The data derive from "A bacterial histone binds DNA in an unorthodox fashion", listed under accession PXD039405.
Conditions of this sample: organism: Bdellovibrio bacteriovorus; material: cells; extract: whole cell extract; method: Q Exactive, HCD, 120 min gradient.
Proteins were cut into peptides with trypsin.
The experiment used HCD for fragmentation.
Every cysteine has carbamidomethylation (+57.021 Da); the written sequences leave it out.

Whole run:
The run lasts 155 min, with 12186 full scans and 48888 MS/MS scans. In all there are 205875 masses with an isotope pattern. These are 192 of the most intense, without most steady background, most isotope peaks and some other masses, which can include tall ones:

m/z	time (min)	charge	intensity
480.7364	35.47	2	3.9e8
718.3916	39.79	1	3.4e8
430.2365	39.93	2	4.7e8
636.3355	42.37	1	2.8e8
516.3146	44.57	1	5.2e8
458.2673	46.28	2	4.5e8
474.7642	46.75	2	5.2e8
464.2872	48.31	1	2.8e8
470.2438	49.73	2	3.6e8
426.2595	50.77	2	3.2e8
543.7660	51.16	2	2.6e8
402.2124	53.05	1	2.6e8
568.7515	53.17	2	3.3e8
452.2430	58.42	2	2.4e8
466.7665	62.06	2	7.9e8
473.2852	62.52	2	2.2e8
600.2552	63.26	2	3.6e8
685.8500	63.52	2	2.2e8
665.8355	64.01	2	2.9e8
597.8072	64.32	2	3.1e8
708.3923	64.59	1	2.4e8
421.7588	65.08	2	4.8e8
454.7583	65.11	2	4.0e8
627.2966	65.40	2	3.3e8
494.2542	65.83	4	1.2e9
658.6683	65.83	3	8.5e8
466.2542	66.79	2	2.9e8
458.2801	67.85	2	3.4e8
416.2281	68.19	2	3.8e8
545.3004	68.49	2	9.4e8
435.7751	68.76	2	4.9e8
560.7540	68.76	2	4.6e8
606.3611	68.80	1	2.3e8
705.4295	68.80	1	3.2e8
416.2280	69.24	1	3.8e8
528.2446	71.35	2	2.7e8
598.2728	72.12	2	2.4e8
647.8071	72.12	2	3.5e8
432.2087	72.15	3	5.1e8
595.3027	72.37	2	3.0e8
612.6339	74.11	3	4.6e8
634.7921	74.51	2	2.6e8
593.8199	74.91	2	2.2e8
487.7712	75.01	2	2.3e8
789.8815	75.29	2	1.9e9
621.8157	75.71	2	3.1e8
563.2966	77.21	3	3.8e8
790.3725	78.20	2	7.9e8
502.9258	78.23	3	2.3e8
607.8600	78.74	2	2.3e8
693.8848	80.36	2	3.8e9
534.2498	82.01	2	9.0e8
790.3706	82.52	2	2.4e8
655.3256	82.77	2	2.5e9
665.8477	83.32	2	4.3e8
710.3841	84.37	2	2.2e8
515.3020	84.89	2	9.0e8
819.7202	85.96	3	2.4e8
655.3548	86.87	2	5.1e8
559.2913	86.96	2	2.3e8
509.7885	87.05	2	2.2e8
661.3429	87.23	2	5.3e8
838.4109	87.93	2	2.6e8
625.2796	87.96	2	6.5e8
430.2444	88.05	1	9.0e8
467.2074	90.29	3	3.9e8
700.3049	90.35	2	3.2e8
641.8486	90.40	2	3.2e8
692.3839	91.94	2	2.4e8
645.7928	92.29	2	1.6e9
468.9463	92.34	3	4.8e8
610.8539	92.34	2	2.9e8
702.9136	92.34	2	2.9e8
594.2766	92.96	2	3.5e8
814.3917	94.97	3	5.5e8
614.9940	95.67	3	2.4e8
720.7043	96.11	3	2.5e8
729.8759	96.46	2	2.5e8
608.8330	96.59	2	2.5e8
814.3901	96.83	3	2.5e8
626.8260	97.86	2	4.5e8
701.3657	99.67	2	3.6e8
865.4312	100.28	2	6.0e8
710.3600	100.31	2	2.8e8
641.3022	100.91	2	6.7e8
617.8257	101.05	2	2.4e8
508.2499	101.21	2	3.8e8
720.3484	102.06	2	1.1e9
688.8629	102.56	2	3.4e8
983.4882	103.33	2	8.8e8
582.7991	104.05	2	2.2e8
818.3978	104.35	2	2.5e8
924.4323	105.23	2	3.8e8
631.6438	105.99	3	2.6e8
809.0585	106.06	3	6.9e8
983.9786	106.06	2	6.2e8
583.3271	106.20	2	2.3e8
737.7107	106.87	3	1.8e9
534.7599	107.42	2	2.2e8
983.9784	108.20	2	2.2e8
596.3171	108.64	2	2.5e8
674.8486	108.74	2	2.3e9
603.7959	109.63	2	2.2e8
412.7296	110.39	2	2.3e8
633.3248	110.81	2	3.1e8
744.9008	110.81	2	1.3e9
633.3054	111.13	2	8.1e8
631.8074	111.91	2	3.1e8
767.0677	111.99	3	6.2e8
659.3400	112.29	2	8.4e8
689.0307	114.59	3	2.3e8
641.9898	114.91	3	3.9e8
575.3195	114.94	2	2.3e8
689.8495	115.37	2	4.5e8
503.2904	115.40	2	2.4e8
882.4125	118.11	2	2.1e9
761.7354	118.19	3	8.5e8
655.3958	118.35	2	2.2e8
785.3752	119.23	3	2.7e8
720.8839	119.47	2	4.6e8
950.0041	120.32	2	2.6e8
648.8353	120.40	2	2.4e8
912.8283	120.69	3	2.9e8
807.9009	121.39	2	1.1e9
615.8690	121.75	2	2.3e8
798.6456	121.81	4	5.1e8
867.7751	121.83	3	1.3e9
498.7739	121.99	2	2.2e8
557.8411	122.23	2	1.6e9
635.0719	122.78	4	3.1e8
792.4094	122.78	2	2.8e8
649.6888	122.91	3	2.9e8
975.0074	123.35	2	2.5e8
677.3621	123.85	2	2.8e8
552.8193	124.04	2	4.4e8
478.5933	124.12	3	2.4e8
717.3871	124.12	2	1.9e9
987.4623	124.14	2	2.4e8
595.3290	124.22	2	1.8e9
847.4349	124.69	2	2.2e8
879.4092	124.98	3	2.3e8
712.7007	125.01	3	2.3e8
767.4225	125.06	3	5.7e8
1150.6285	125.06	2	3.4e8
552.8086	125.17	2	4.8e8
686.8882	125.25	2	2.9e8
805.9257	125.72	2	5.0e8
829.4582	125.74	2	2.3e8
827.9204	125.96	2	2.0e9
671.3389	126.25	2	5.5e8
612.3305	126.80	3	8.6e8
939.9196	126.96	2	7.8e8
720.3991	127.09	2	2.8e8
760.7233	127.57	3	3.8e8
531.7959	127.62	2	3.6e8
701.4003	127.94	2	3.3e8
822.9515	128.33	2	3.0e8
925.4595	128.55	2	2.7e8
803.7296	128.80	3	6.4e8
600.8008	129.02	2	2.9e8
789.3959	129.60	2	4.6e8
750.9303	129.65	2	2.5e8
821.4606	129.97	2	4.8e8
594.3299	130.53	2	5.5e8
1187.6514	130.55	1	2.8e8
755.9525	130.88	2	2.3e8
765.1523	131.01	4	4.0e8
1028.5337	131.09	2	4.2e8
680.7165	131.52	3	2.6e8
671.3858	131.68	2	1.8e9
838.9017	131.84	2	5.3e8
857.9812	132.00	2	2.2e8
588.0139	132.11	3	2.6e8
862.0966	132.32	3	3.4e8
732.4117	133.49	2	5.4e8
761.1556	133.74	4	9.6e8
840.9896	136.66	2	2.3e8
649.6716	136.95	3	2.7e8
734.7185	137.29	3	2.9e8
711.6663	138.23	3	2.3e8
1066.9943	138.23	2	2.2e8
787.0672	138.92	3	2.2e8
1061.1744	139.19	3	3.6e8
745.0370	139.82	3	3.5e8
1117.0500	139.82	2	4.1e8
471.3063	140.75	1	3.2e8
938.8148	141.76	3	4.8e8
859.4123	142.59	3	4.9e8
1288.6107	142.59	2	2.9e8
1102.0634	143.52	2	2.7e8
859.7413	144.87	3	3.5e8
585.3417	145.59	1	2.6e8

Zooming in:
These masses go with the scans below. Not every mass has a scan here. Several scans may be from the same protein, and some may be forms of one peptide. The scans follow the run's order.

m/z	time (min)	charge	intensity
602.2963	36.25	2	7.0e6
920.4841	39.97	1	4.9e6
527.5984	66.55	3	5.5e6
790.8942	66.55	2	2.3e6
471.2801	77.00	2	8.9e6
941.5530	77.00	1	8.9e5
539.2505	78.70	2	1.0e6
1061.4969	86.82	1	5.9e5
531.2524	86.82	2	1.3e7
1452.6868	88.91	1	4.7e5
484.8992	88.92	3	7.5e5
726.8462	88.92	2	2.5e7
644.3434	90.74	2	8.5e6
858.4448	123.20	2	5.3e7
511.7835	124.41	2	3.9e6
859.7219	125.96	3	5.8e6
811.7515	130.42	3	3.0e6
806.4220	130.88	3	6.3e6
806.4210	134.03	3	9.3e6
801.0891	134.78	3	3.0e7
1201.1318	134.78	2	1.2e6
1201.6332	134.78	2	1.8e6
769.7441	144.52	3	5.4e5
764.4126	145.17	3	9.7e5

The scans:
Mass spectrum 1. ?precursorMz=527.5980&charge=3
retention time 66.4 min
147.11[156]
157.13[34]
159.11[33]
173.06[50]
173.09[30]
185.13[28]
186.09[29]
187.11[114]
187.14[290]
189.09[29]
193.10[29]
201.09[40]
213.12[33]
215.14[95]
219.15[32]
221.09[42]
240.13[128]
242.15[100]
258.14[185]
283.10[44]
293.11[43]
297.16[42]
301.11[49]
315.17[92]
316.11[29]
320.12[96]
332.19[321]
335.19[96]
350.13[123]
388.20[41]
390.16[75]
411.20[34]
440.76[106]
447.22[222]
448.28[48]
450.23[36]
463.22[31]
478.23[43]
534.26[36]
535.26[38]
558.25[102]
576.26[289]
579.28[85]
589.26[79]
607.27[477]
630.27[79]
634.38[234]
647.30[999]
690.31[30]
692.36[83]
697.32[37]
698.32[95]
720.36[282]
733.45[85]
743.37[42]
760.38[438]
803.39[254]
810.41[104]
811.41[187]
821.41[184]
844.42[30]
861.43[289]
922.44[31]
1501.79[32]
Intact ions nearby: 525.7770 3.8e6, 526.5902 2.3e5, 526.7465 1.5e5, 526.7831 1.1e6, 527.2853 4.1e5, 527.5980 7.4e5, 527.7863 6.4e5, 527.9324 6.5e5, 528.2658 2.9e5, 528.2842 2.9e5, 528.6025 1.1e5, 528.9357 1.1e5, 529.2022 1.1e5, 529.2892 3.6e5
Interpretation: KEGYEITLAEDGQK
Confidence in the match: 99%
Peak annotations:
147.11[156] <y1>
157.13[34] <int(LA-CO)>
159.11[33] <unknown>
173.06[50] <int(DG)>
173.09[30] <int(AE-CO)>
185.13[28] <int(LA)>
186.09[29] <int(GQ)>
187.11[114] <unknown>
187.14[290] <int(IT-CO)>
189.09[29] <unknown>
193.10[29] <int(GY-CO)>
201.09[40] <int(AE)>
213.12[33] <unknown>
215.14[95] <int(IT)>
219.15[32] <unknown>
221.09[42] <int(GY)>
240.13[128] <b2-H2O>
242.15[100] <unknown>
258.14[185] <b2>
283.10[44] <unknown>
293.11[43] <int(YE)>
297.16[42] <b3-H2O>
301.11[49] <int(DGQ)>
315.17[92] <b3>
316.11[29] <int(AED)>
320.12[96] <unknown>
332.19[321] <y3>
335.19[96] <unknown>
350.13[123] <int(EGY)>
388.20[41] <unknown>
390.16[75] <unknown>
411.20[34] <b7 2+>
440.76[106] <unknown>
447.22[222] <y4>
448.28[48] <unknown>
450.23[36] <a4>
463.22[31] <int(GYEI)>
478.23[43] <b4>
534.26[36] <unknown>
535.26[38] <unknown>
558.25[102] <y5-H2O>
576.26[289] <y5>
579.28[85] <a5>
589.26[79] <b5-H2O>
607.27[477] <b5>
630.27[79] <y6-NH3>
634.38[234] <unknown>
647.30[999] <y6>
690.31[30] <unknown>
692.36[83] <a6>
697.32[37] <unknown>
698.32[95] <unknown>
720.36[282] <b6>
733.45[85] <unknown>
743.37[42] <unknown>
760.38[438] <y7>
803.39[254] <b7-H2O>
810.41[104] <unknown>
811.41[187] <unknown>
821.41[184] <b7>
844.42[30] <unknown>
861.43[289] <y8>
922.44[31] <unknown>
1501.79[32] <unknown>

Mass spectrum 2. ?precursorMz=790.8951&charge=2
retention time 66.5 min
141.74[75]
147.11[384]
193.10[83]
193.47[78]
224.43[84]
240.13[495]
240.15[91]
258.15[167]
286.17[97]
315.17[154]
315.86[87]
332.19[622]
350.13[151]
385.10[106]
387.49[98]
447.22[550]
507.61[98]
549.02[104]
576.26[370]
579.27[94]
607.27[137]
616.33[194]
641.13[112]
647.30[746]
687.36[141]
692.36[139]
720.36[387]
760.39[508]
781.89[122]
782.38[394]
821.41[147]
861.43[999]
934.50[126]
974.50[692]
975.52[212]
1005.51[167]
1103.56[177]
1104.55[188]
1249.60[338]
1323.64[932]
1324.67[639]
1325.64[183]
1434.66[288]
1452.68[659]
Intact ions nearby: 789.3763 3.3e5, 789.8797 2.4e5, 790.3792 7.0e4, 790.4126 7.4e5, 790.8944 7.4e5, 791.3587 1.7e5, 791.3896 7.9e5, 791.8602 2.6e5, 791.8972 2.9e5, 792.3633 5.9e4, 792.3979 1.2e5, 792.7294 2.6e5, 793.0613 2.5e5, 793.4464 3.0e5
The same neutral mass as scan 1, in a different charge state and at about the same time. The peaks in common include scan 1's b7, y1, y3, y4, y5, y6, y7 and y8.
Interpretation: KEGYEITLAEDGQK
Confidence in the match: 99%
Peak annotations:
141.74[75] <unknown>
147.11[384] <y1>
193.10[83] <unknown>
193.47[78] <unknown>
224.43[84] <unknown>
240.13[495] <b2-H2O>
240.15[91] <unknown>
258.15[167] <b2>
286.17[97] <int(TLA)>
315.17[154] <b3>
315.86[87] <unknown>
332.19[622] <y3>
350.13[151] <int(EGY)>
385.10[106] <unknown>
387.49[98] <unknown>
447.22[550] <y4>
507.61[98] <unknown>
549.02[104] <unknown>
576.26[370] <y5>
579.27[94] <unknown>
607.27[137] <b5>
616.33[194] <unknown>
641.13[112] <unknown>
647.30[746] <y6>
687.36[141] <unknown>
692.36[139] <a6>
720.36[387] <b6>
760.39[508] <y7>
781.89[122] <p-H2O 2+>
782.38[394] <p-NH3 2+>
821.41[147] <b7>
861.43[999] <y8>
934.50[126] <b8>
974.50[692] <y9>
975.52[212] <unknown>
1005.51[167] <b9>
1103.56[177] <y10>
1104.55[188] <unknown>
1249.60[338] <b11>
1323.64[932] <y12>
1324.67[639] <unknown>
1325.64[183] <unknown>
1434.66[288] <b13>
1452.68[659] <y13>

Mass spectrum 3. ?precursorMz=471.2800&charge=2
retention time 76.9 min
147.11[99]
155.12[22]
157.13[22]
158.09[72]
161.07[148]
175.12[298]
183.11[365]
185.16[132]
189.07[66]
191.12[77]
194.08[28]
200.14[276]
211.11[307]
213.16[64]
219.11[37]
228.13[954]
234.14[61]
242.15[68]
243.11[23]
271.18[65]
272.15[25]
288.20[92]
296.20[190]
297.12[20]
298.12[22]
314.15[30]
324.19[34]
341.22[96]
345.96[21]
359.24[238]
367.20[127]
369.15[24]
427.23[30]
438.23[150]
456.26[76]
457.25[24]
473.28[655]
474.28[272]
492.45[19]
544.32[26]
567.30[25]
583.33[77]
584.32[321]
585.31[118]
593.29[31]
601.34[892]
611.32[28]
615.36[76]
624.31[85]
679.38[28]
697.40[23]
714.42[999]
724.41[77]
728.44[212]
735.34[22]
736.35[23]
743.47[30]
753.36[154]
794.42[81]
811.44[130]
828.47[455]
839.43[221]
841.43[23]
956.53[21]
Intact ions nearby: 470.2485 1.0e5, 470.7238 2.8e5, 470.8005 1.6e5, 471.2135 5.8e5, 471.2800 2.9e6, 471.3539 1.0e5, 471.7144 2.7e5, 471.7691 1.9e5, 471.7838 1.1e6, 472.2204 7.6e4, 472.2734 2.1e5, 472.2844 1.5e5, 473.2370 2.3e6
Interpretation: LNIQNALR
Confidence in the match: 99%
Peak annotations:
147.11[99] <unknown>
155.12[22] <unknown>
157.13[22] <unknown>
158.09[72] <y1-NH3>
161.07[148] <unknown>
175.12[298] <y1>
183.11[365] <unknown>
185.16[132] <unknown>
189.07[66] <unknown>
191.12[77] <unknown>
194.08[28] <unknown>
200.14[276] <a2>
211.11[307] <b2-NH3>
213.16[64] <unknown>
219.11[37] <unknown>
228.13[954] <b2>
234.14[61] <unknown>
242.15[68] <int(IQ)>
243.11[23] <int(QN)>
271.18[65] <y2-NH3>
272.15[25] <unknown>
288.20[92] <y2>
296.20[190] <unknown>
297.12[20] <unknown>
298.12[22] <unknown>
314.15[30] <int(QNA)>
324.19[34] <b3-NH3>
341.22[96] <b3>
345.96[21] <unknown>
359.24[238] <y3>
367.20[127] <unknown>
369.15[24] <unknown>
427.23[30] <int(IQNA)>
438.23[150] <unknown>
456.26[76] <y4-NH3>
457.25[24] <unknown>
473.28[655] <y4>
474.28[272] <unknown>
492.45[19] <unknown>
544.32[26] <unknown>
567.30[25] <unknown>
583.33[77] <unknown>
584.32[321] <y5-NH3>
585.31[118] <unknown>
593.29[31] <unknown>
601.34[892] <y5>
611.32[28] <unknown>
615.36[76] <unknown>
624.31[85] <unknown>
679.38[28] <unknown>
697.40[23] <y6-NH3>
714.42[999] <y6>
724.41[77] <unknown>
728.44[212] <unknown>
735.34[22] <unknown>
736.35[23] <unknown>
743.47[30] <unknown>
753.36[154] <unknown>
794.42[81] <unknown>
811.44[130] <y7-NH3>
828.47[455] <y7>
839.43[221] <unknown>
841.43[23] <unknown>
956.53[21] <unknown>

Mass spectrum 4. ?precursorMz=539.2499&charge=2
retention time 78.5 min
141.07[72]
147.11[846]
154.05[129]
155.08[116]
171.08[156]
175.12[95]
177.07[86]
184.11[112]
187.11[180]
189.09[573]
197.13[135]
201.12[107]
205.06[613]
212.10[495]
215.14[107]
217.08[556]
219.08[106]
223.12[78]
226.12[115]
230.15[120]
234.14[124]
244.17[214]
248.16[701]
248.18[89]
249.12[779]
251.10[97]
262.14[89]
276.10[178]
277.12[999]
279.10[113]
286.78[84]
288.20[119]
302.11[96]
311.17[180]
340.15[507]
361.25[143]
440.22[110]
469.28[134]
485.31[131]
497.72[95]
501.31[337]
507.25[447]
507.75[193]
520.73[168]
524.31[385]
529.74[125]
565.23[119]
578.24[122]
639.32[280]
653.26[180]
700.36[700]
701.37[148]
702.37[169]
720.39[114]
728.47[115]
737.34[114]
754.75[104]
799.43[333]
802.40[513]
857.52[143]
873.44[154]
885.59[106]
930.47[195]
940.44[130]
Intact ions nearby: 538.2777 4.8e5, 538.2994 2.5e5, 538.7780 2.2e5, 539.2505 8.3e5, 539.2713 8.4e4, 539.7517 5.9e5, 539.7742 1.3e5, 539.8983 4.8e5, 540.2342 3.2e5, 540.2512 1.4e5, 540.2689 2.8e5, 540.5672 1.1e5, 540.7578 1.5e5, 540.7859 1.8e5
Interpretation: M[Oxidation]GAYDYLTK
Confidence in the match: 99%
Peak annotations:
141.07[72] <b2-CH4SO>
147.11[846] <y1>
154.05[129] <unknown>
155.08[116] <unknown>
171.08[156] <unknown>
175.12[95] <unknown>
177.07[86] <a2>
184.11[112] <unknown>
187.11[180] <unknown>
189.09[573] <unknown>
197.13[135] <unknown>
201.12[107] <unknown>
205.06[613] <b2>
212.10[495] <b3-CH4SO>
215.14[107] <unknown>
217.08[556] <unknown>
219.08[106] <unknown>
223.12[78] <unknown>
226.12[115] <unknown>
230.15[120] <y2-H2O>
234.14[124] <unknown>
244.17[214] <unknown>
248.16[701] <y2>
248.18[89] <unknown>
249.12[779] <unknown>
251.10[97] <unknown>
262.14[89] <unknown>
276.10[178] <b3>
277.12[999] <unknown>
279.10[113] <unknown>
286.78[84] <unknown>
288.20[119] <unknown>
302.11[96] <unknown>
311.17[180] <unknown>
340.15[507] <unknown>
361.25[143] <y3>
440.22[110] <unknown>
469.28[134] <unknown>
485.31[131] <unknown>
497.72[95] <unknown>
501.31[337] <unknown>
507.25[447] <p-CH4SO 2+>
507.75[193] <unknown>
520.73[168] <unknown>
524.31[385] <y4>
529.74[125] <unknown>
565.23[119] <unknown>
578.24[122] <unknown>
639.32[280] <unknown>
653.26[180] <b6-CH4SO>
700.36[700] <unknown>
701.37[148] <unknown>
702.37[169] <unknown>
720.39[114] <unknown>
728.47[115] <unknown>
737.34[114] <unknown>
754.75[104] <unknown>
799.43[333] <unknown>
802.40[513] <y6>
857.52[143] <unknown>
873.44[154] <y7>
885.59[106] <unknown>
930.47[195] <y8>
940.44[130] <unknown>

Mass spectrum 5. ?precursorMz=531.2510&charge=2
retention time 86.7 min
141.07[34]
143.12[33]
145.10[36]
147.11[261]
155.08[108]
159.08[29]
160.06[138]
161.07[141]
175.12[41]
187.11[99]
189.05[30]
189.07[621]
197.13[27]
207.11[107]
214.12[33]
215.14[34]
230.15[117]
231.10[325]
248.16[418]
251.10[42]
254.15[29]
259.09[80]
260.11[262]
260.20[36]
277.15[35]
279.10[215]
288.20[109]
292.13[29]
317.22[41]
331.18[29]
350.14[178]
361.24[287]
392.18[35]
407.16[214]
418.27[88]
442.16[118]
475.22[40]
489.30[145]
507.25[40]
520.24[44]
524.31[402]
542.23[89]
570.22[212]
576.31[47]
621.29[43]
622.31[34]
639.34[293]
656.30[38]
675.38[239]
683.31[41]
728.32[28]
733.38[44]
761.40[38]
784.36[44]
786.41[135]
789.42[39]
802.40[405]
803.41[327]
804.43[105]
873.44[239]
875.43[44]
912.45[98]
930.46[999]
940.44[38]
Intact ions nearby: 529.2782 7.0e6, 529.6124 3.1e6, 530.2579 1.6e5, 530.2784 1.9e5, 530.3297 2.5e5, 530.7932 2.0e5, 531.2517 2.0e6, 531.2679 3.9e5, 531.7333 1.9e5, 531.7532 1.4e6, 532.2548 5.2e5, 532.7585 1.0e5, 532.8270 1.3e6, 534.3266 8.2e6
Compared with scan 4, this peptide measures about 16.00 Da lighter. Recurring here: that scan's y1, y2, y3, y4, y6, y7 and y8. Moved by the same mass: that scan's b2 to 189.07, b3 to 260.11.
Interpretation: MGAYDYLTK
Confidence in the match: 99%
Peak annotations:
141.07[34] <unknown>
143.12[33] <unknown>
145.10[36] <unknown>
147.11[261] <y1>
155.08[108] <unknown>
159.08[29] <unknown>
160.06[138] <unknown>
161.07[141] <a2>
175.12[41] <unknown>
187.11[99] <unknown>
189.05[30] <unknown>
189.07[621] <b2>
197.13[27] <int(LT-H2O)>
207.11[107] <unknown>
214.12[33] <unknown>
215.14[34] <int(LT)>
230.15[117] <y2-H2O>
231.10[325] <unknown>
248.16[418] <y2>
251.10[42] <int(YD-CO)>
254.15[29] <unknown>
259.09[80] <unknown>
260.11[262] <b3>
260.20[36] <unknown>
277.15[35] <int(YL)>
279.10[215] <int(YD)>
288.20[109] <unknown>
292.13[29] <int(GAY)>
317.22[41] <unknown>
331.18[29] <unknown>
350.14[178] <int(AYD)>
361.24[287] <y3>
392.18[35] <int(DYL)>
407.16[214] <int(GAYD)>
418.27[88] <unknown>
442.16[118] <int(YDY)>
475.22[40] <unknown>
489.30[145] <unknown>
507.25[40] <unknown>
520.24[44] <unknown>
524.31[402] <y4>
542.23[89] <unknown>
570.22[212] <unknown>
576.31[47] <unknown>
621.29[43] <unknown>
622.31[34] <y5-NH3>
639.34[293] <y5>
656.30[38] <unknown>
675.38[239] <unknown>
683.31[41] <unknown>
728.32[28] <unknown>
733.38[44] <unknown>
761.40[38] <unknown>
784.36[44] <unknown>
786.41[135] <unknown>
789.42[39] <unknown>
802.40[405] <y6>
803.41[327] <unknown>
804.43[105] <unknown>
873.44[239] <y7>
875.43[44] <unknown>
912.45[98] <y8-H2O>
930.46[999] <y8>
940.44[38] <unknown>

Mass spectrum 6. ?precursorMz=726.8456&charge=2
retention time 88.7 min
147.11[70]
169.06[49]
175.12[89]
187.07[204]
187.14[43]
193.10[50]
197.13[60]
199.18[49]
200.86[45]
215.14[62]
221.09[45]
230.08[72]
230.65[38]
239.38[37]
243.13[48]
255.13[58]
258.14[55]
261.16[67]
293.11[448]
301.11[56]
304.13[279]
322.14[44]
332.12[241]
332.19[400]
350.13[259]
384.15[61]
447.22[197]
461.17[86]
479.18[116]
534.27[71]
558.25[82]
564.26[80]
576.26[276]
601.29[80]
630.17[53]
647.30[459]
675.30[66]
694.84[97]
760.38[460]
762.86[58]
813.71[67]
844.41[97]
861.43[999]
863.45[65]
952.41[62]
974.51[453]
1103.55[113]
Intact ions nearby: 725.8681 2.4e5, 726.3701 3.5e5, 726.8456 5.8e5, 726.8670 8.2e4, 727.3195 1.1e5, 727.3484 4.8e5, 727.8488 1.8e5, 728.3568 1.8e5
Against scan 1, the neutral mass is about 128.10 Da lighter. Recurring here: scan 1's y1, y3, y4, y5, y6, y7 and y8. Moved by the same mass: that scan's b3 to 187.07 (b2 here), b4 to 350.13 (b3 here), b5 to 479.18 (b4 here).
Interpretation: EGYEITLAEDGQK
Confidence in the match: 99%
Peak annotations:
147.11[70] <y1>
169.06[49] <b2-H2O>
175.12[89] <unknown>
187.07[204] <b2>
187.14[43] <int(IT-CO)>
193.10[50] <int(GY-CO)>
197.13[60] <int(IT-H2O)>
199.18[49] <unknown>
200.86[45] <unknown>
215.14[62] <int(IT)>
221.09[45] <int(GY)>
230.08[72] <unknown>
230.65[38] <unknown>
239.38[37] <unknown>
243.13[48] <int(EI)>
255.13[58] <unknown>
258.14[55] <y2-NH3>
261.16[67] <unknown>
293.11[448] <int(YE)>
301.11[56] <int(DGQ)>
304.13[279] <unknown>
322.14[44] <a3>
332.12[241] <b3-H2O>
332.19[400] <y3>
350.13[259] <b3>
384.15[61] <unknown>
447.22[197] <y4>
461.17[86] <b4-H2O>
479.18[116] <b4>
534.27[71] <unknown>
558.25[82] <y5-H2O>
564.26[80] <unknown>
576.26[276] <y5>
601.29[80] <unknown>
630.17[53] <unknown>
647.30[459] <y6>
675.30[66] <b6-H2O>
694.84[97] <unknown>
760.38[460] <y7>
762.86[58] <unknown>
813.71[67] <unknown>
844.41[97] <y8-NH3>
861.43[999] <y8>
863.45[65] <unknown>
952.41[62] <unknown>
974.51[453] <y9>
1103.55[113] <y10>

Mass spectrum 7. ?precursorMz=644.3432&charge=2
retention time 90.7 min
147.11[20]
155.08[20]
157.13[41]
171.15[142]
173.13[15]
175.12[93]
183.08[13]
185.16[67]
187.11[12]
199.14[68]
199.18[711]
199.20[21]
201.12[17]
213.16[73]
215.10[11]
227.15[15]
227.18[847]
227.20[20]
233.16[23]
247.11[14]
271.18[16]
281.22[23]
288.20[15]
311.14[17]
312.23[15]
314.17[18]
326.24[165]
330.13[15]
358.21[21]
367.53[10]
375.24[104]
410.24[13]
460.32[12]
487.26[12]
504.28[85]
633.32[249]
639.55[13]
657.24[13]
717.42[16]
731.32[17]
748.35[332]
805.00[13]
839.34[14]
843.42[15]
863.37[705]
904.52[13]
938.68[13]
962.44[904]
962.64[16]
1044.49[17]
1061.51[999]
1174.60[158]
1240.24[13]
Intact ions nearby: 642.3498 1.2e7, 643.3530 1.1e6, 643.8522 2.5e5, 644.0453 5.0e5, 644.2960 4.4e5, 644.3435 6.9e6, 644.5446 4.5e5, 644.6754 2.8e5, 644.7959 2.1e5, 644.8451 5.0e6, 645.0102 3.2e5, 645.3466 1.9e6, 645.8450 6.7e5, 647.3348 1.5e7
Interpretation: ILVVDDEESIR
Confidence in the match: 99%
Peak annotations:
147.11[20] <unknown>
155.08[20] <unknown>
157.13[41] <unknown>
171.15[142] <int(VV-CO)>
173.13[15] <int(SI-CO)>
175.12[93] <y1>
183.08[13] <unknown>
185.16[67] <int(LV-CO)>
187.11[12] <int(VD-CO)>
199.14[68] <int(VV)>
199.18[711] <a2>
199.20[21] <unknown>
201.12[17] <int(SI)>
213.16[73] <int(LV)>
215.10[11] <int(VD)>
227.15[15] <unknown>
227.18[847] <b2>
227.20[20] <unknown>
233.16[23] <unknown>
247.11[14] <unknown>
271.18[16] <y2-NH3>
281.22[23] <unknown>
288.20[15] <y2>
311.14[17] <unknown>
312.23[15] <int(LVV)>
314.17[18] <int(VVD)>
326.24[165] <b3>
330.13[15] <int(VDD)>
358.21[21] <y3-NH3>
367.53[10] <unknown>
375.24[104] <y3>
410.24[13] <unknown>
460.32[12] <unknown>
487.26[12] <y4-NH3>
504.28[85] <y4>
633.32[249] <y5>
639.55[13] <unknown>
657.24[13] <unknown>
717.42[16] <unknown>
731.32[17] <y6-NH3>
748.35[332] <y6>
805.00[13] <unknown>
839.34[14] <unknown>
843.42[15] <unknown>
863.37[705] <y7>
904.52[13] <unknown>
938.68[13] <unknown>
962.44[904] <y8>
962.64[16] <unknown>
1044.49[17] <y9-NH3>
1061.51[999] <y9>
1174.60[158] <y10>
1240.24[13] <unknown>

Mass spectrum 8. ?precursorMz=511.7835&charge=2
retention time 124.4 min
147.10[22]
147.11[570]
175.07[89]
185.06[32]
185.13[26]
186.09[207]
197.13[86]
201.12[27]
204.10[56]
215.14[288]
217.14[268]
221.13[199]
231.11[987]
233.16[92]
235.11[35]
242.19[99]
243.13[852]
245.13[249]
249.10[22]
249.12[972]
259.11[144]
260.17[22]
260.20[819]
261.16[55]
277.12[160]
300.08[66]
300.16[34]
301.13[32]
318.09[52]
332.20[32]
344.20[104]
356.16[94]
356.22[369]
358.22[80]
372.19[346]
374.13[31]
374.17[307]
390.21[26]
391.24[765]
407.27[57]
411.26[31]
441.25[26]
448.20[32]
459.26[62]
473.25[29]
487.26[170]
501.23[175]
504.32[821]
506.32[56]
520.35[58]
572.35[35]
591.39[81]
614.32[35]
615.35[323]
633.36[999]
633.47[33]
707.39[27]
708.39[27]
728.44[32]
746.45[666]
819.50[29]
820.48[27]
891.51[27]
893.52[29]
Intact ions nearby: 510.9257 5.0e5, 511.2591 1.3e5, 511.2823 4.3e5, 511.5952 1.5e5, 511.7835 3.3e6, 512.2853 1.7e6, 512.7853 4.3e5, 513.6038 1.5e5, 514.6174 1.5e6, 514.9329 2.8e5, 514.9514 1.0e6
Interpretation: EFLEIMLK
Confidence in the match: 99%
Peak annotations:
147.10[22] <unknown>
147.11[570] <y1>
175.07[89] <unknown>
185.06[32] <unknown>
185.13[26] <unknown>
186.09[207] <unknown>
197.13[86] <unknown>
201.12[27] <unknown>
204.10[56] <unknown>
215.14[288] <int(LE-CO)>
217.14[268] <int(IM-CO)>
221.13[199] <unknown>
231.11[987] <unknown>
233.16[92] <int(FL-CO)>
235.11[35] <unknown>
242.19[99] <y2-H2O>
243.13[852] <int(LE)>
245.13[249] <int(IM)>
249.10[22] <unknown>
249.12[972] <a2>
259.11[144] <b2-H2O>
260.17[22] <unknown>
260.20[819] <y2>
261.16[55] <int(FL)>
277.12[160] <b2>
300.08[66] <unknown>
300.16[34] <unknown>
301.13[32] <unknown>
318.09[52] <unknown>
332.20[32] <unknown>
344.20[104] <unknown>
356.16[94] <int(EIM-H2O)>
356.22[369] <int(LEI)>
358.22[80] <int(IML)>
372.19[346] <b3-H2O>
374.13[31] <unknown>
374.17[307] <int(EIM)>
390.21[26] <unknown>
391.24[765] <y3>
407.27[57] <unknown>
411.26[31] <unknown>
441.25[26] <unknown>
448.20[32] <unknown>
459.26[62] <unknown>
473.25[29] <unknown>
487.26[170] <int(LEIM)>
501.23[175] <b4-H2O>
504.32[821] <y4>
506.32[56] <unknown>
520.35[58] <unknown>
572.35[35] <unknown>
591.39[81] <unknown>
614.32[35] <b5-H2O>
615.35[323] <y5-H2O>
633.36[999] <y5>
633.47[33] <unknown>
707.39[27] <unknown>
708.39[27] <unknown>
728.44[32] <y6-H2O>
746.45[666] <y6>
819.50[29] <unknown>
820.48[27] <unknown>
891.51[27] <unknown>
893.52[29] <y7>

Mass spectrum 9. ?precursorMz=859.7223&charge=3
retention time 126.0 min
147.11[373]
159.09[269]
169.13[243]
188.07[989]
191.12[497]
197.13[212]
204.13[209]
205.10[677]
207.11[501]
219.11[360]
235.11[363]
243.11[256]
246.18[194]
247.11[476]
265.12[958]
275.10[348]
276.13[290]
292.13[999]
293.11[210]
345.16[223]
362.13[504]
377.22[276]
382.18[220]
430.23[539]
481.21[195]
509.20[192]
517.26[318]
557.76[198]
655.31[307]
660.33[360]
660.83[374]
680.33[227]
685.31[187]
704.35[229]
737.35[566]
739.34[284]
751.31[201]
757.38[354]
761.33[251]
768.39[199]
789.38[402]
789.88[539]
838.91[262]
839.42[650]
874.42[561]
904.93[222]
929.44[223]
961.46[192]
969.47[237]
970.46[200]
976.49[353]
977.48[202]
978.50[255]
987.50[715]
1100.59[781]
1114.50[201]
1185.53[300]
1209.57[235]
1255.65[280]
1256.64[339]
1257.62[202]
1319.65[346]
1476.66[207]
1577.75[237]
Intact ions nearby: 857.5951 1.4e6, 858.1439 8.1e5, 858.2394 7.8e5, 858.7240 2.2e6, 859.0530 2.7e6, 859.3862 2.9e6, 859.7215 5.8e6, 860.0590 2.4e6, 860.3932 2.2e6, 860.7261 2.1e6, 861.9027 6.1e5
Interpretation: EYSFQNMVGNSPVM[Oxidation]HAIYDMVK isolated at M+1
Confidence in the match: 65%
Competing matches: EYSFQ[Deamidated]NMVGNSPVM[Oxidation]HAIYDMVK, 15%; EYSFQN[Deamidated]MVGNSPVM[Oxidation]HAIYDMVK, 10%
A deamidated peptide is hard to tell from a heavier isotope of the unmodified one.
Peak annotations (first sequence):
147.11[373] <y1>
159.09[269] <unknown>
169.13[243] <unknown>
188.07[989] <unknown>
191.12[497] <unknown>
197.13[212] <unknown>
204.13[209] <unknown>
205.10[677] <unknown>
207.11[501] <unknown>
219.11[360] <unknown>
235.11[363] <unknown>
243.11[256] <unknown>
246.18[194] <y2>
247.11[476] <unknown>
265.12[958] <a2>
275.10[348] <b2-H2O>
276.13[290] <unknown>
292.13[999] <unknown>
293.11[210] <b2>
345.16[223] <int(NMV)>
362.13[504] <b3-H2O>
377.22[276] <y3>
382.18[220] <unknown>
430.23[539] <unknown>
481.21[195] <unknown>
509.20[192] <b4-H2O>
517.26[318] <unknown>
557.76[198] <unknown>
655.31[307] <y5>
660.33[360] <y11 2+>
660.83[374] <y11 2+ isotope>
680.33[227] <unknown>
685.31[187] <unknown>
704.35[229] <unknown>
737.35[566] <unknown>
739.34[284] <unknown>
751.31[201] <b6-H2O>
757.38[354] <y14-CH4SO 2+>
761.33[251] <unknown>
768.39[199] <y6>
789.38[402] <y14 2+>
789.88[539] <y14 2+ isotope>
838.91[262] <y15 2+>
839.42[650] <y15 2+ isotope>
874.42[561] <unknown>
904.93[222] <unknown>
929.44[223] <unknown>
961.46[192] <y17 2+>
969.47[237] <unknown>
970.46[200] <unknown>
976.49[353] <y8>
977.48[202] <unknown>
978.50[255] <unknown>
987.50[715] <unknown>
1100.59[781] <unknown>
1114.50[201] <unknown>
1185.53[300] <unknown>
1209.57[235] <unknown>
1255.65[280] <y11-CH4SO>
1256.64[339] <y11-CH4SO isotope>
1257.62[202] <unknown>
1319.65[346] <y11>
1476.66[207] <unknown>
1577.75[237] <y14>

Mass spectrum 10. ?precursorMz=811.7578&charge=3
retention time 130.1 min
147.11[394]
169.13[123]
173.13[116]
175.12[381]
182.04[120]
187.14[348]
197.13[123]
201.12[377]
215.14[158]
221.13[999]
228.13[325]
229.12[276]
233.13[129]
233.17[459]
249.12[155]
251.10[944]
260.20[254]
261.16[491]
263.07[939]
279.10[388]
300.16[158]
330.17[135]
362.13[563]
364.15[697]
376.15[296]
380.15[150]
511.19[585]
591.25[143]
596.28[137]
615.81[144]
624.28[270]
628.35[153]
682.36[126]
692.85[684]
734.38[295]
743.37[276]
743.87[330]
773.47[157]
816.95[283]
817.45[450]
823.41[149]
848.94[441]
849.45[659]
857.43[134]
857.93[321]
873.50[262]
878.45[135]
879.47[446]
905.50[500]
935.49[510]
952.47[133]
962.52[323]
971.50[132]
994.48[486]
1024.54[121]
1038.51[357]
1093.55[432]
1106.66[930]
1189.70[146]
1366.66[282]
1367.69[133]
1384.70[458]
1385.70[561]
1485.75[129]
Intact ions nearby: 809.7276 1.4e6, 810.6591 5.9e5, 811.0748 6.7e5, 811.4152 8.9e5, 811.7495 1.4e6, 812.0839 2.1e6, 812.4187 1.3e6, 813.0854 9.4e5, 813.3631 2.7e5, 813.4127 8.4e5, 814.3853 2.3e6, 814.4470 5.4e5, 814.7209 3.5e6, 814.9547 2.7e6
Interpretation: TFDM[Oxidation]IISDLQM[Oxidation]PHVTGIELLK
Confidence in the match: 90%
Peak annotations:
147.11[394] <y1>
169.13[123] <unknown>
173.13[116] <unknown>
175.12[381] <unknown>
182.04[120] <unknown>
187.14[348] <y3 2+>
197.13[123] <unknown>
201.12[377] <unknown>
215.14[158] <unknown>
221.13[999] <a2>
228.13[325] <unknown>
229.12[276] <unknown>
233.13[129] <unknown>
233.17[459] <unknown>
249.12[155] <b2>
251.10[944] <unknown>
260.20[254] <y2>
261.16[491] <unknown>
263.07[939] <unknown>
279.10[388] <unknown>
300.16[158] <int(GIE)>
330.17[135] <unknown>
362.13[563] <unknown>
364.15[697] <b3>
376.15[296] <int(DM[Oxidation]I)>
380.15[150] <unknown>
511.19[585] <b4>
591.25[143] <unknown>
596.28[137] <a5>
615.81[144] <unknown>
624.28[270] <b5>
628.35[153] <unknown>
682.36[126] <unknown>
692.85[684] <unknown>
734.38[295] <unknown>
743.37[276] <unknown>
743.87[330] <unknown>
773.47[157] <y7>
816.95[283] <y15-CH4SO 2+>
817.45[450] <y15-CH4SO 2+ isotope>
823.41[149] <unknown>
848.94[441] <y15 2+>
849.45[659] <y15 2+ isotope>
857.43[134] <unknown>
857.93[321] <unknown>
873.50[262] <unknown>
878.45[135] <unknown>
879.47[446] <unknown>
905.50[500] <y16 2+>
935.49[510] <unknown>
952.47[133] <unknown>
962.52[323] <unknown>
971.50[132] <unknown>
994.48[486] <unknown>
1024.54[121] <unknown>
1038.51[357] <unknown>
1093.55[432] <unknown>
1106.66[930] <y10>
1189.70[146] <y11-CH4SO>
1366.66[282] <unknown>
1367.69[133] <unknown>
1384.70[458] <unknown>
1385.70[561] <unknown>
1485.75[129] <unknown>

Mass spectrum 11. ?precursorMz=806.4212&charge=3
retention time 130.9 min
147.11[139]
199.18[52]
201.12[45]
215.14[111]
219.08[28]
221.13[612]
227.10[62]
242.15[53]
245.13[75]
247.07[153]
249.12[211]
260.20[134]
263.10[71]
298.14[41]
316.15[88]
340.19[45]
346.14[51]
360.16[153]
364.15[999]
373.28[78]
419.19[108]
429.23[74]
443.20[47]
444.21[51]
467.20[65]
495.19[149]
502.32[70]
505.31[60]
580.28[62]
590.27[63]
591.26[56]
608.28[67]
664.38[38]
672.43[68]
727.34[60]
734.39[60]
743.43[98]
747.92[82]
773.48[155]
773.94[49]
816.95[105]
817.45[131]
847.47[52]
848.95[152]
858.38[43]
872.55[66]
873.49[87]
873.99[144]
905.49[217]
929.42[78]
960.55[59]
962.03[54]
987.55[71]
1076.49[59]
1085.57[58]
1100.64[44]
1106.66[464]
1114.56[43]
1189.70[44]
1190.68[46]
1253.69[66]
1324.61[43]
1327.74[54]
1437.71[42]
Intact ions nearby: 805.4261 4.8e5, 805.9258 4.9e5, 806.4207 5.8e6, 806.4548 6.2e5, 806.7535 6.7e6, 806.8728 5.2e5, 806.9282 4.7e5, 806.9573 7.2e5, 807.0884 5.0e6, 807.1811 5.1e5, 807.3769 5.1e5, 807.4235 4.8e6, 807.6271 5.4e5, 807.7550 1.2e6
Compared with scan 10, this peptide measures about 16.01 Da lighter. Shared peaks include that scan's b2, b3, y1, y2, y7, y10, y15 2+ and y16 2+. Moved by the same mass: scan 10's b4 to 495.19, b5 to 608.28.
Interpretation: TFDMIISDLQM[Oxidation]PHVTGIELLK
Confidence in the match: 99%
Peak annotations:
147.11[139] <y1>
199.18[52] <unknown>
201.12[45] <int(IS)>
215.14[111] <unknown>
219.08[28] <int(DM-CO)>
221.13[612] <a2>
227.10[62] <unknown>
242.15[53] <int(LQ)>
245.13[75] <int(MI)>
247.07[153] <int(DM)>
249.12[211] <b2>
260.20[134] <y2>
263.10[71] <int(FD)>
298.14[41] <int(ISD-H2O)>
316.15[88] <int(ISD)>
340.19[45] <unknown>
346.14[51] <b3-H2O>
360.16[153] <int(DMI)>
364.15[999] <b3>
373.28[78] <y3>
419.19[108] <unknown>
429.23[74] <int(IISD)>
443.20[47] <unknown>
444.21[51] <int(SDLQ)>
467.20[65] <a4>
495.19[149] <b4>
502.32[70] <y4>
505.31[60] <y9 2+>
580.28[62] <a5>
590.27[63] <b5-H2O>
591.26[56] <unknown>
608.28[67] <b5>
664.38[38] <unknown>
672.43[68] <y6>
727.34[60] <unknown>
734.39[60] <unknown>
743.43[98] <unknown>
747.92[82] <y13 2+>
773.48[155] <y7>
773.94[49] <unknown>
816.95[105] <y15-CH4SO 2+>
817.45[131] <y15-CH4SO 2+ isotope>
847.47[52] <unknown>
848.95[152] <y15 2+>
858.38[43] <unknown>
872.55[66] <y8>
873.49[87] <y16-CH4SO 2+>
873.99[144] <y16-CH4SO 2+ isotope>
905.49[217] <y16 2+>
929.42[78] <unknown>
960.55[59] <unknown>
962.03[54] <y17 2+>
987.55[71] <unknown>
1076.49[59] <unknown>
1085.57[58] <unknown>
1100.64[44] <unknown>
1106.66[464] <y10>
1114.56[43] <unknown>
1189.70[44] <y11-CH4SO>
1190.68[46] <unknown>
1253.69[66] <y11>
1324.61[43] <unknown>
1327.74[54] <unknown>
1437.71[42] <unknown>

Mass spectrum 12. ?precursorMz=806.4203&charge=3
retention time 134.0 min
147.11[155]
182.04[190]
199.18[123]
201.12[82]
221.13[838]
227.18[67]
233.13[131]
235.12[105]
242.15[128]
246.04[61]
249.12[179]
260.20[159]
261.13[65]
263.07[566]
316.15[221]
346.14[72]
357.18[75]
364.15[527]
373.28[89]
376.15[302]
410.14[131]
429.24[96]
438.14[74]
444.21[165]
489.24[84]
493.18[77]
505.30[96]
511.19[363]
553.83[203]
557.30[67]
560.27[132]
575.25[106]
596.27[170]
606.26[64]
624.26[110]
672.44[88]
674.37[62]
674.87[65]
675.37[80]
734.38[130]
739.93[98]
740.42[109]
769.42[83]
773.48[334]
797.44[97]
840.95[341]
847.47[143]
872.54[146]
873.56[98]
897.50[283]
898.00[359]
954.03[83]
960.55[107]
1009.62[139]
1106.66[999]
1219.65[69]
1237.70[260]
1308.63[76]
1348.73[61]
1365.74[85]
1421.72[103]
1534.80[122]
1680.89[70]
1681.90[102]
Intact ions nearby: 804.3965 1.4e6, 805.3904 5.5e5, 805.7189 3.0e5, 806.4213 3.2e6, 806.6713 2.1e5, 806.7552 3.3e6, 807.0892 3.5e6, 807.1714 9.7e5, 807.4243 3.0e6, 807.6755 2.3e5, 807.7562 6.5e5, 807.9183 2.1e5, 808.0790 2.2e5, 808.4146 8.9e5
The same precursor as scan 11, but 3 min later. A modification may sit on another residue here, which would move the fragments between the two sites. The peaks in common include scan 11's y1, y2, y3, y6, y7, y8, y9 2+ and y10.
Interpretation: TFDM[Oxidation]IISDLQMPHVTGIELLK
Confidence in the match: 99%
Peak annotations:
147.11[155] <y1>
182.04[190] <unknown>
199.18[123] <int(II-CO)>
201.12[82] <int(IS)>
221.13[838] <a2>
227.18[67] <int(II)>
233.13[131] <int(M[Oxidation]I-CO)>
235.12[105] <int(PH)>
242.15[128] <int(LQ)>
246.04[61] <unknown>
249.12[179] <b2>
260.20[159] <y2>
261.13[65] <int(M[Oxidation]I)>
263.07[566] <int(DM[Oxidation])>
316.15[221] <int(ISD)>
346.14[72] <b3-H2O>
357.18[75] <int(DLQ)>
364.15[527] <b3>
373.28[89] <y3>
376.15[302] <int(DM[Oxidation]I)>
410.14[131] <int(FDM[Oxidation])>
429.24[96] <int(IISD)>
438.14[74] <unknown>
444.21[165] <int(SDLQ)>
489.24[84] <int(DM[Oxidation]II)>
493.18[77] <b4-H2O>
505.30[96] <y9 2+>
511.19[363] <b4>
553.83[203] <y10 2+>
557.30[67] <unknown>
560.27[132] <b5-CH4SO>
575.25[106] <unknown>
596.27[170] <a5>
606.26[64] <b5-H2O>
624.26[110] <b5>
672.44[88] <y6>
674.37[62] <y12-H2O 2+>
674.87[65] <y12-NH3 2+>
675.37[80] <y12-NH3 2+ isotope>
734.38[130] <unknown>
739.93[98] <y13 2+>
740.42[109] <y13 2+ isotope>
769.42[83] <unknown>
773.48[334] <y7>
797.44[97] <y14 2+>
840.95[341] <y15 2+>
847.47[143] <unknown>
872.54[146] <y8>
873.56[98] <unknown>
897.50[283] <y16 2+>
898.00[359] <y16 2+ isotope>
954.03[83] <y17 2+>
960.55[107] <unknown>
1009.62[139] <unknown>
1106.66[999] <y10>
1219.65[69] <unknown>
1237.70[260] <y11>
1308.63[76] <unknown>
1348.73[61] <y12-NH3>
1365.74[85] <unknown>
1421.72[103] <unknown>
1534.80[122] <unknown>
1680.89[70] <y15>
1681.90[102] <y15 isotope>

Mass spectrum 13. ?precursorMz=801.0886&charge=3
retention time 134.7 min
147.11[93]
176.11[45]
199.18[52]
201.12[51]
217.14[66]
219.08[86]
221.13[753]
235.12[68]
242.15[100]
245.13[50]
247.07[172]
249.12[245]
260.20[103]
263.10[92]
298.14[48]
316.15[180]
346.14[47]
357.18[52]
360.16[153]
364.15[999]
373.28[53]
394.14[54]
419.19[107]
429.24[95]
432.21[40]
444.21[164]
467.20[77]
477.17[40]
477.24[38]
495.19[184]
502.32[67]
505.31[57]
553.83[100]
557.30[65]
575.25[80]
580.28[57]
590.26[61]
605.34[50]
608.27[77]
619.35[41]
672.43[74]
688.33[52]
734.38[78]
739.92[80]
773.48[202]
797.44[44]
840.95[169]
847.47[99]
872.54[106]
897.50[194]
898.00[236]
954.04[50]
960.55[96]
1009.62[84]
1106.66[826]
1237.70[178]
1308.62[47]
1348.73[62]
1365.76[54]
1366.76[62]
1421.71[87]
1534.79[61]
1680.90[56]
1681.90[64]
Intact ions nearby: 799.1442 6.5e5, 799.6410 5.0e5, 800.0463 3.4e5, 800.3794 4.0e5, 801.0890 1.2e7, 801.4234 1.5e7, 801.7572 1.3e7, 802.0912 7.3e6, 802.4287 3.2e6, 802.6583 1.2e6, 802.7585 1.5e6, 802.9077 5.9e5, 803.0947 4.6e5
Compared with scan 12, this peptide measures about 16.00 Da lighter. Shared peaks include that scan's y10 2+, y11, y13 2+, y14 2+, y15, y15 2+, y16 2+ and y17 2+. Shifted by that mass: scan 12's b4 to 495.19, b5 to 608.27.
Interpretation: TFDMIISDLQMPHVTGIELLK
Confidence in the match: 99%
Peak annotations:
147.11[93] <y1>
176.11[45] <unknown>
199.18[52] <unknown>
201.12[51] <int(IS)>
217.14[66] <int(MI-CO)>
219.08[86] <int(DM-CO)>
221.13[753] <a2>
235.12[68] <int(PH)>
242.15[100] <int(LQ)>
245.13[50] <int(MI)>
247.07[172] <int(DM)>
249.12[245] <b2>
260.20[103] <y2>
263.10[92] <int(FD)>
298.14[48] <int(ISD-H2O)>
316.15[180] <int(ISD)>
346.14[47] <b3-H2O>
357.18[52] <int(DLQ)>
360.16[153] <int(DMI)>
364.15[999] <b3>
373.28[53] <y3>
394.14[54] <int(FDM)>
419.19[107] <unknown>
429.24[95] <int(IISD)>
432.21[40] <unknown>
444.21[164] <int(SDLQ)>
467.20[77] <a4>
477.17[40] <unknown>
477.24[38] <unknown>
495.19[184] <b4>
502.32[67] <y4>
505.31[57] <y9 2+>
553.83[100] <y10 2+>
557.30[65] <unknown>
575.25[80] <unknown>
580.28[57] <a5>
590.26[61] <b5-H2O>
605.34[50] <int(PHVTGI)>
608.27[77] <b5>
619.35[41] <y11 2+>
672.43[74] <y6>
688.33[52] <unknown>
734.38[78] <unknown>
739.92[80] <y13 2+>
773.48[202] <y7>
797.44[44] <y14 2+>
840.95[169] <y15 2+>
847.47[99] <unknown>
872.54[106] <y8>
897.50[194] <y16 2+>
898.00[236] <y16 2+ isotope>
954.04[50] <y17 2+>
960.55[96] <unknown>
1009.62[84] <unknown>
1106.66[826] <y10>
1237.70[178] <y11>
1308.62[47] <unknown>
1348.73[62] <y12-NH3>
1365.76[54] <y12>
1366.76[62] <y12 isotope>
1421.71[87] <unknown>
1534.79[61] <unknown>
1680.90[56] <y15>
1681.90[64] <y15 isotope>

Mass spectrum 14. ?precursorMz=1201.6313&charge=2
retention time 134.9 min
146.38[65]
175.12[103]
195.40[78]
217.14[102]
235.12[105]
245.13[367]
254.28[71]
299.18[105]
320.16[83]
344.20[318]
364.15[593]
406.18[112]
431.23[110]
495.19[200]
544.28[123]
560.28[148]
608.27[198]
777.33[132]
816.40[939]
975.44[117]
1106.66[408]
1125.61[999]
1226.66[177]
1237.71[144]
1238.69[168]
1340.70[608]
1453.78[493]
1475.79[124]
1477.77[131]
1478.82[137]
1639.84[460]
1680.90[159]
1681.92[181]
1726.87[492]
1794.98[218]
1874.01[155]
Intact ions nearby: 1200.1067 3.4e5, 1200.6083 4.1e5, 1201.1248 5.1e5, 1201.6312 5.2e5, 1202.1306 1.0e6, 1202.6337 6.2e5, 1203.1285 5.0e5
Interpretation: TFDMIISDLQMPHVTGIELLK isolated at M+1
Confidence in the match: 90%
Peak annotations:
146.38[65] <unknown>
175.12[103] <unknown>
195.40[78] <unknown>
217.14[102] <unknown>
235.12[105] <unknown>
245.13[367] <unknown>
254.28[71] <unknown>
299.18[105] <unknown>
320.16[83] <unknown>
344.20[318] <unknown>
364.15[593] <b3>
406.18[112] <unknown>
431.23[110] <unknown>
495.19[200] <b4>
544.28[123] <unknown>
560.28[148] <unknown>
608.27[198] <b5>
777.33[132] <unknown>
816.40[939] <unknown>
975.44[117] <unknown>
1106.66[408] <y10>
1125.61[999] <unknown>
1226.66[177] <unknown>
1237.71[144] <y11>
1238.69[168] <unknown>
1340.70[608] <unknown>
1453.78[493] <unknown>
1475.79[124] <unknown>
1477.77[131] <unknown>
1478.82[137] <unknown>
1639.84[460] <unknown>
1680.90[159] <y15>
1681.92[181] <y15 isotope>
1726.87[492] <unknown>
1794.98[218] <unknown>
1874.01[155] <unknown>

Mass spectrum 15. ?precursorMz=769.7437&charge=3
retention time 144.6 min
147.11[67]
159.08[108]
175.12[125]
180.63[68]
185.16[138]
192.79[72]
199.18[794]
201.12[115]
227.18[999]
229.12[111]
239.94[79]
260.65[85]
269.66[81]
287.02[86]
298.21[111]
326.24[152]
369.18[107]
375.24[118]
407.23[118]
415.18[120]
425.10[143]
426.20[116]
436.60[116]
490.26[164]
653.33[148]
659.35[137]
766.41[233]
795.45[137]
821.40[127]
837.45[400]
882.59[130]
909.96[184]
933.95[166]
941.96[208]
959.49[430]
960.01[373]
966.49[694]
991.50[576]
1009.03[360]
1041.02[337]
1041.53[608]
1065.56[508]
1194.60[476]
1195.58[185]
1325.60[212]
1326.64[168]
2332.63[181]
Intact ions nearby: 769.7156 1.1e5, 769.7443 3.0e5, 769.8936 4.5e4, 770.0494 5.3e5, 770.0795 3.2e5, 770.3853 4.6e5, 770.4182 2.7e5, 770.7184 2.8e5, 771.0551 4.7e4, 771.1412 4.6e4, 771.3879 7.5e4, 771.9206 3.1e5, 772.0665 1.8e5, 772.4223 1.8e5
Interpretation: ILVVDDEESIREFLEIM[Oxidation]LK
Confidence in the match: 90%
Peak annotations:
147.11[67] <y1>
159.08[108] <unknown>
175.12[125] <unknown>
180.63[68] <unknown>
185.16[138] <unknown>
192.79[72] <unknown>
199.18[794] <a2>
201.12[115] <unknown>
227.18[999] <b2>
229.12[111] <unknown>
239.94[79] <unknown>
260.65[85] <unknown>
269.66[81] <unknown>
287.02[86] <unknown>
298.21[111] <unknown>
326.24[152] <b3>
369.18[107] <unknown>
375.24[118] <unknown>
407.23[118] <y3>
415.18[120] <unknown>
425.10[143] <unknown>
426.20[116] <unknown>
436.60[116] <unknown>
490.26[164] <unknown>
653.33[148] <unknown>
659.35[137] <unknown>
766.41[233] <unknown>
795.45[137] <unknown>
821.40[127] <unknown>
837.45[400] <unknown>
882.59[130] <unknown>
909.96[184] <y15-CH4SO 2+>
933.95[166] <unknown>
941.96[208] <y15 2+>
959.49[430] <y16-CH4SO 2+>
960.01[373] <unknown>
966.49[694] <unknown>
991.50[576] <y16 2+>
1009.03[360] <y17-CH4SO 2+>
1041.02[337] <y17 2+>
1041.53[608] <y17 2+ isotope>
1065.56[508] <unknown>
1194.60[476] <unknown>
1195.58[185] <unknown>
1325.60[212] <unknown>
1326.64[168] <unknown>
2332.63[181] <unknown>
Probably co-isolated: ADLDASLMVAQQVEAYLDTVR, 3+, precursor 770.06. Ions: y1 175.12, y3 375.24, b4 415.18, y4 490.26, y6 766.41, y7 837.45, y8 966.49, y9 1065.56

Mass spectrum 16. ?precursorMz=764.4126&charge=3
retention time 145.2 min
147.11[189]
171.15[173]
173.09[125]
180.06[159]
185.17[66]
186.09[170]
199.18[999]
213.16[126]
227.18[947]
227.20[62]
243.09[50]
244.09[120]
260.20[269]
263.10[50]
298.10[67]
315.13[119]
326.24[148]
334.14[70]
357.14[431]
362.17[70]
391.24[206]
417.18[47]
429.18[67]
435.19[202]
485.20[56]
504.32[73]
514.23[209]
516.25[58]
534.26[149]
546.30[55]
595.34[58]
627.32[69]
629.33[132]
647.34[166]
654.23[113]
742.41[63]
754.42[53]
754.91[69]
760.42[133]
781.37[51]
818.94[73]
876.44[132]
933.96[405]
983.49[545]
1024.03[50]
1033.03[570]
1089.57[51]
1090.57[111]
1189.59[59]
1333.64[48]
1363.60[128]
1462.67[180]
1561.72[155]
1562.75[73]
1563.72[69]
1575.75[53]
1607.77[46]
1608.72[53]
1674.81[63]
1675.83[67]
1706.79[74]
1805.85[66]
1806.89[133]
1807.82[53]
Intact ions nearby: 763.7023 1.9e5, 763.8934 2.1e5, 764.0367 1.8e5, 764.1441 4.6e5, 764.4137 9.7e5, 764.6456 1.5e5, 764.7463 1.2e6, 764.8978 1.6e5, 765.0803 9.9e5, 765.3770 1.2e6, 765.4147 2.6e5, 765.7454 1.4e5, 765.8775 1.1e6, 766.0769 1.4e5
Against scan 15, the neutral mass is about 15.99 Da lighter. Shared peaks include scan 15's b2, b3 and y1. Shifted by that mass, divided by the ion's charge: scan 15's y3 to 391.24, y15 2+ to 933.96, y16 2+ to 983.49, y17 2+ to 1033.03.
Interpretation: ILVVDDEESIREFLEIMLK
Confidence in the match: 99%
Peak annotations:
147.11[189] <y1>
171.15[173] <unknown>
173.09[125] <unknown>
180.06[159] <unknown>
185.17[66] <int(LV-CO)>
186.09[170] <unknown>
199.18[999] <a2>
213.16[126] <int(LV)>
227.18[947] <b2>
227.20[62] <unknown>
243.09[50] <unknown>
244.09[120] <unknown>
260.20[269] <y2>
263.10[50] <unknown>
298.10[67] <unknown>
315.13[119] <unknown>
326.24[148] <b3>
334.14[70] <unknown>
357.14[431] <unknown>
362.17[70] <unknown>
391.24[206] <y3>
417.18[47] <unknown>
429.18[67] <unknown>
435.19[202] <unknown>
485.20[56] <unknown>
504.32[73] <y4>
514.23[209] <unknown>
516.25[58] <unknown>
534.26[149] <unknown>
546.30[55] <unknown>
595.34[58] <unknown>
627.32[69] <unknown>
629.33[132] <unknown>
647.34[166] <unknown>
654.23[113] <unknown>
742.41[63] <unknown>
754.42[53] <y12 2+>
754.91[69] <y12 2+ isotope>
760.42[133] <unknown>
781.37[51] <unknown>
818.94[73] <y13 2+>
876.44[132] <y14 2+>
933.96[405] <y15 2+>
983.49[545] <y16 2+>
1024.03[50] <y17-H2O 2+>
1033.03[570] <y17 2+>
1089.57[51] <y18 2+>
1090.57[111] <unknown>
1189.59[59] <unknown>
1333.64[48] <unknown>
1363.60[128] <unknown>
1462.67[180] <unknown>
1561.72[155] <unknown>
1562.75[73] <unknown>
1563.72[69] <unknown>
1575.75[53] <unknown>
1607.77[46] <unknown>
1608.72[53] <unknown>
1674.81[63] <unknown>
1675.83[67] <unknown>
1706.79[74] <unknown>
1805.85[66] <unknown>
1806.89[133] <unknown>
1807.82[53] <unknown>

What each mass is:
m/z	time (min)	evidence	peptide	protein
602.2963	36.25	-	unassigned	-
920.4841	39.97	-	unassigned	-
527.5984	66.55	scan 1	KEGYEITLAEDGQK	pilR
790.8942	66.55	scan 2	KEGYEITLAEDGQK	pilR
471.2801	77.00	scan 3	LNIQNALR	pilR
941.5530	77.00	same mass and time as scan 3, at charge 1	LNIQNALR	pilR
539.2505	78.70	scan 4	M[Oxidation]GAYDYLTK	pilR
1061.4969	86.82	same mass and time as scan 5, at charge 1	MGAYDYLTK	pilR
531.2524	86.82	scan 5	MGAYDYLTK	pilR
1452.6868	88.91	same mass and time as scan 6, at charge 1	EGYEITLAEDGQK	pilR
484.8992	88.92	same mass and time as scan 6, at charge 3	EGYEITLAEDGQK	pilR
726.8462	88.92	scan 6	EGYEITLAEDGQK	pilR
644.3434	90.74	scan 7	ILVVDDEESIR	pilR
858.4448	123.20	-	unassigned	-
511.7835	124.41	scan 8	EFLEIMLK	pilR
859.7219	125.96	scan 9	EYSFQNMVGNSPVM[Oxidation]HAIYDMVK isolated at M+1 (uncertain)	pilR
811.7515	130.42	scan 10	TFDM[Oxidation]IISDLQM[Oxidation]PHVTGIELLK	pilR
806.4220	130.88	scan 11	TFDMIISDLQM[Oxidation]PHVTGIELLK	pilR
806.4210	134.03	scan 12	TFDM[Oxidation]IISDLQMPHVTGIELLK	pilR
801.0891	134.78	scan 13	TFDMIISDLQMPHVTGIELLK	pilR
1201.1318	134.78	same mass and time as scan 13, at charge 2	TFDMIISDLQMPHVTGIELLK	pilR
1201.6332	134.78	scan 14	TFDMIISDLQMPHVTGIELLK isolated at M+1	pilR
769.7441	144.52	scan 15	ILVVDDEESIREFLEIM[Oxidation]LK	pilR
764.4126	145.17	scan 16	ILVVDDEESIREFLEIMLK	pilR

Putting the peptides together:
- Scans 1, 2, 3, 4, 5, 6, 7, 8, 9, 10, 11, 12, 13, 14, 15 and 16: 9 peptides of Regulator protein pilR (pilR, Q6MMW0). These scans cover residues 5-37, 46-66, 95-103, 112-119 and 137-158 of its 468 residues.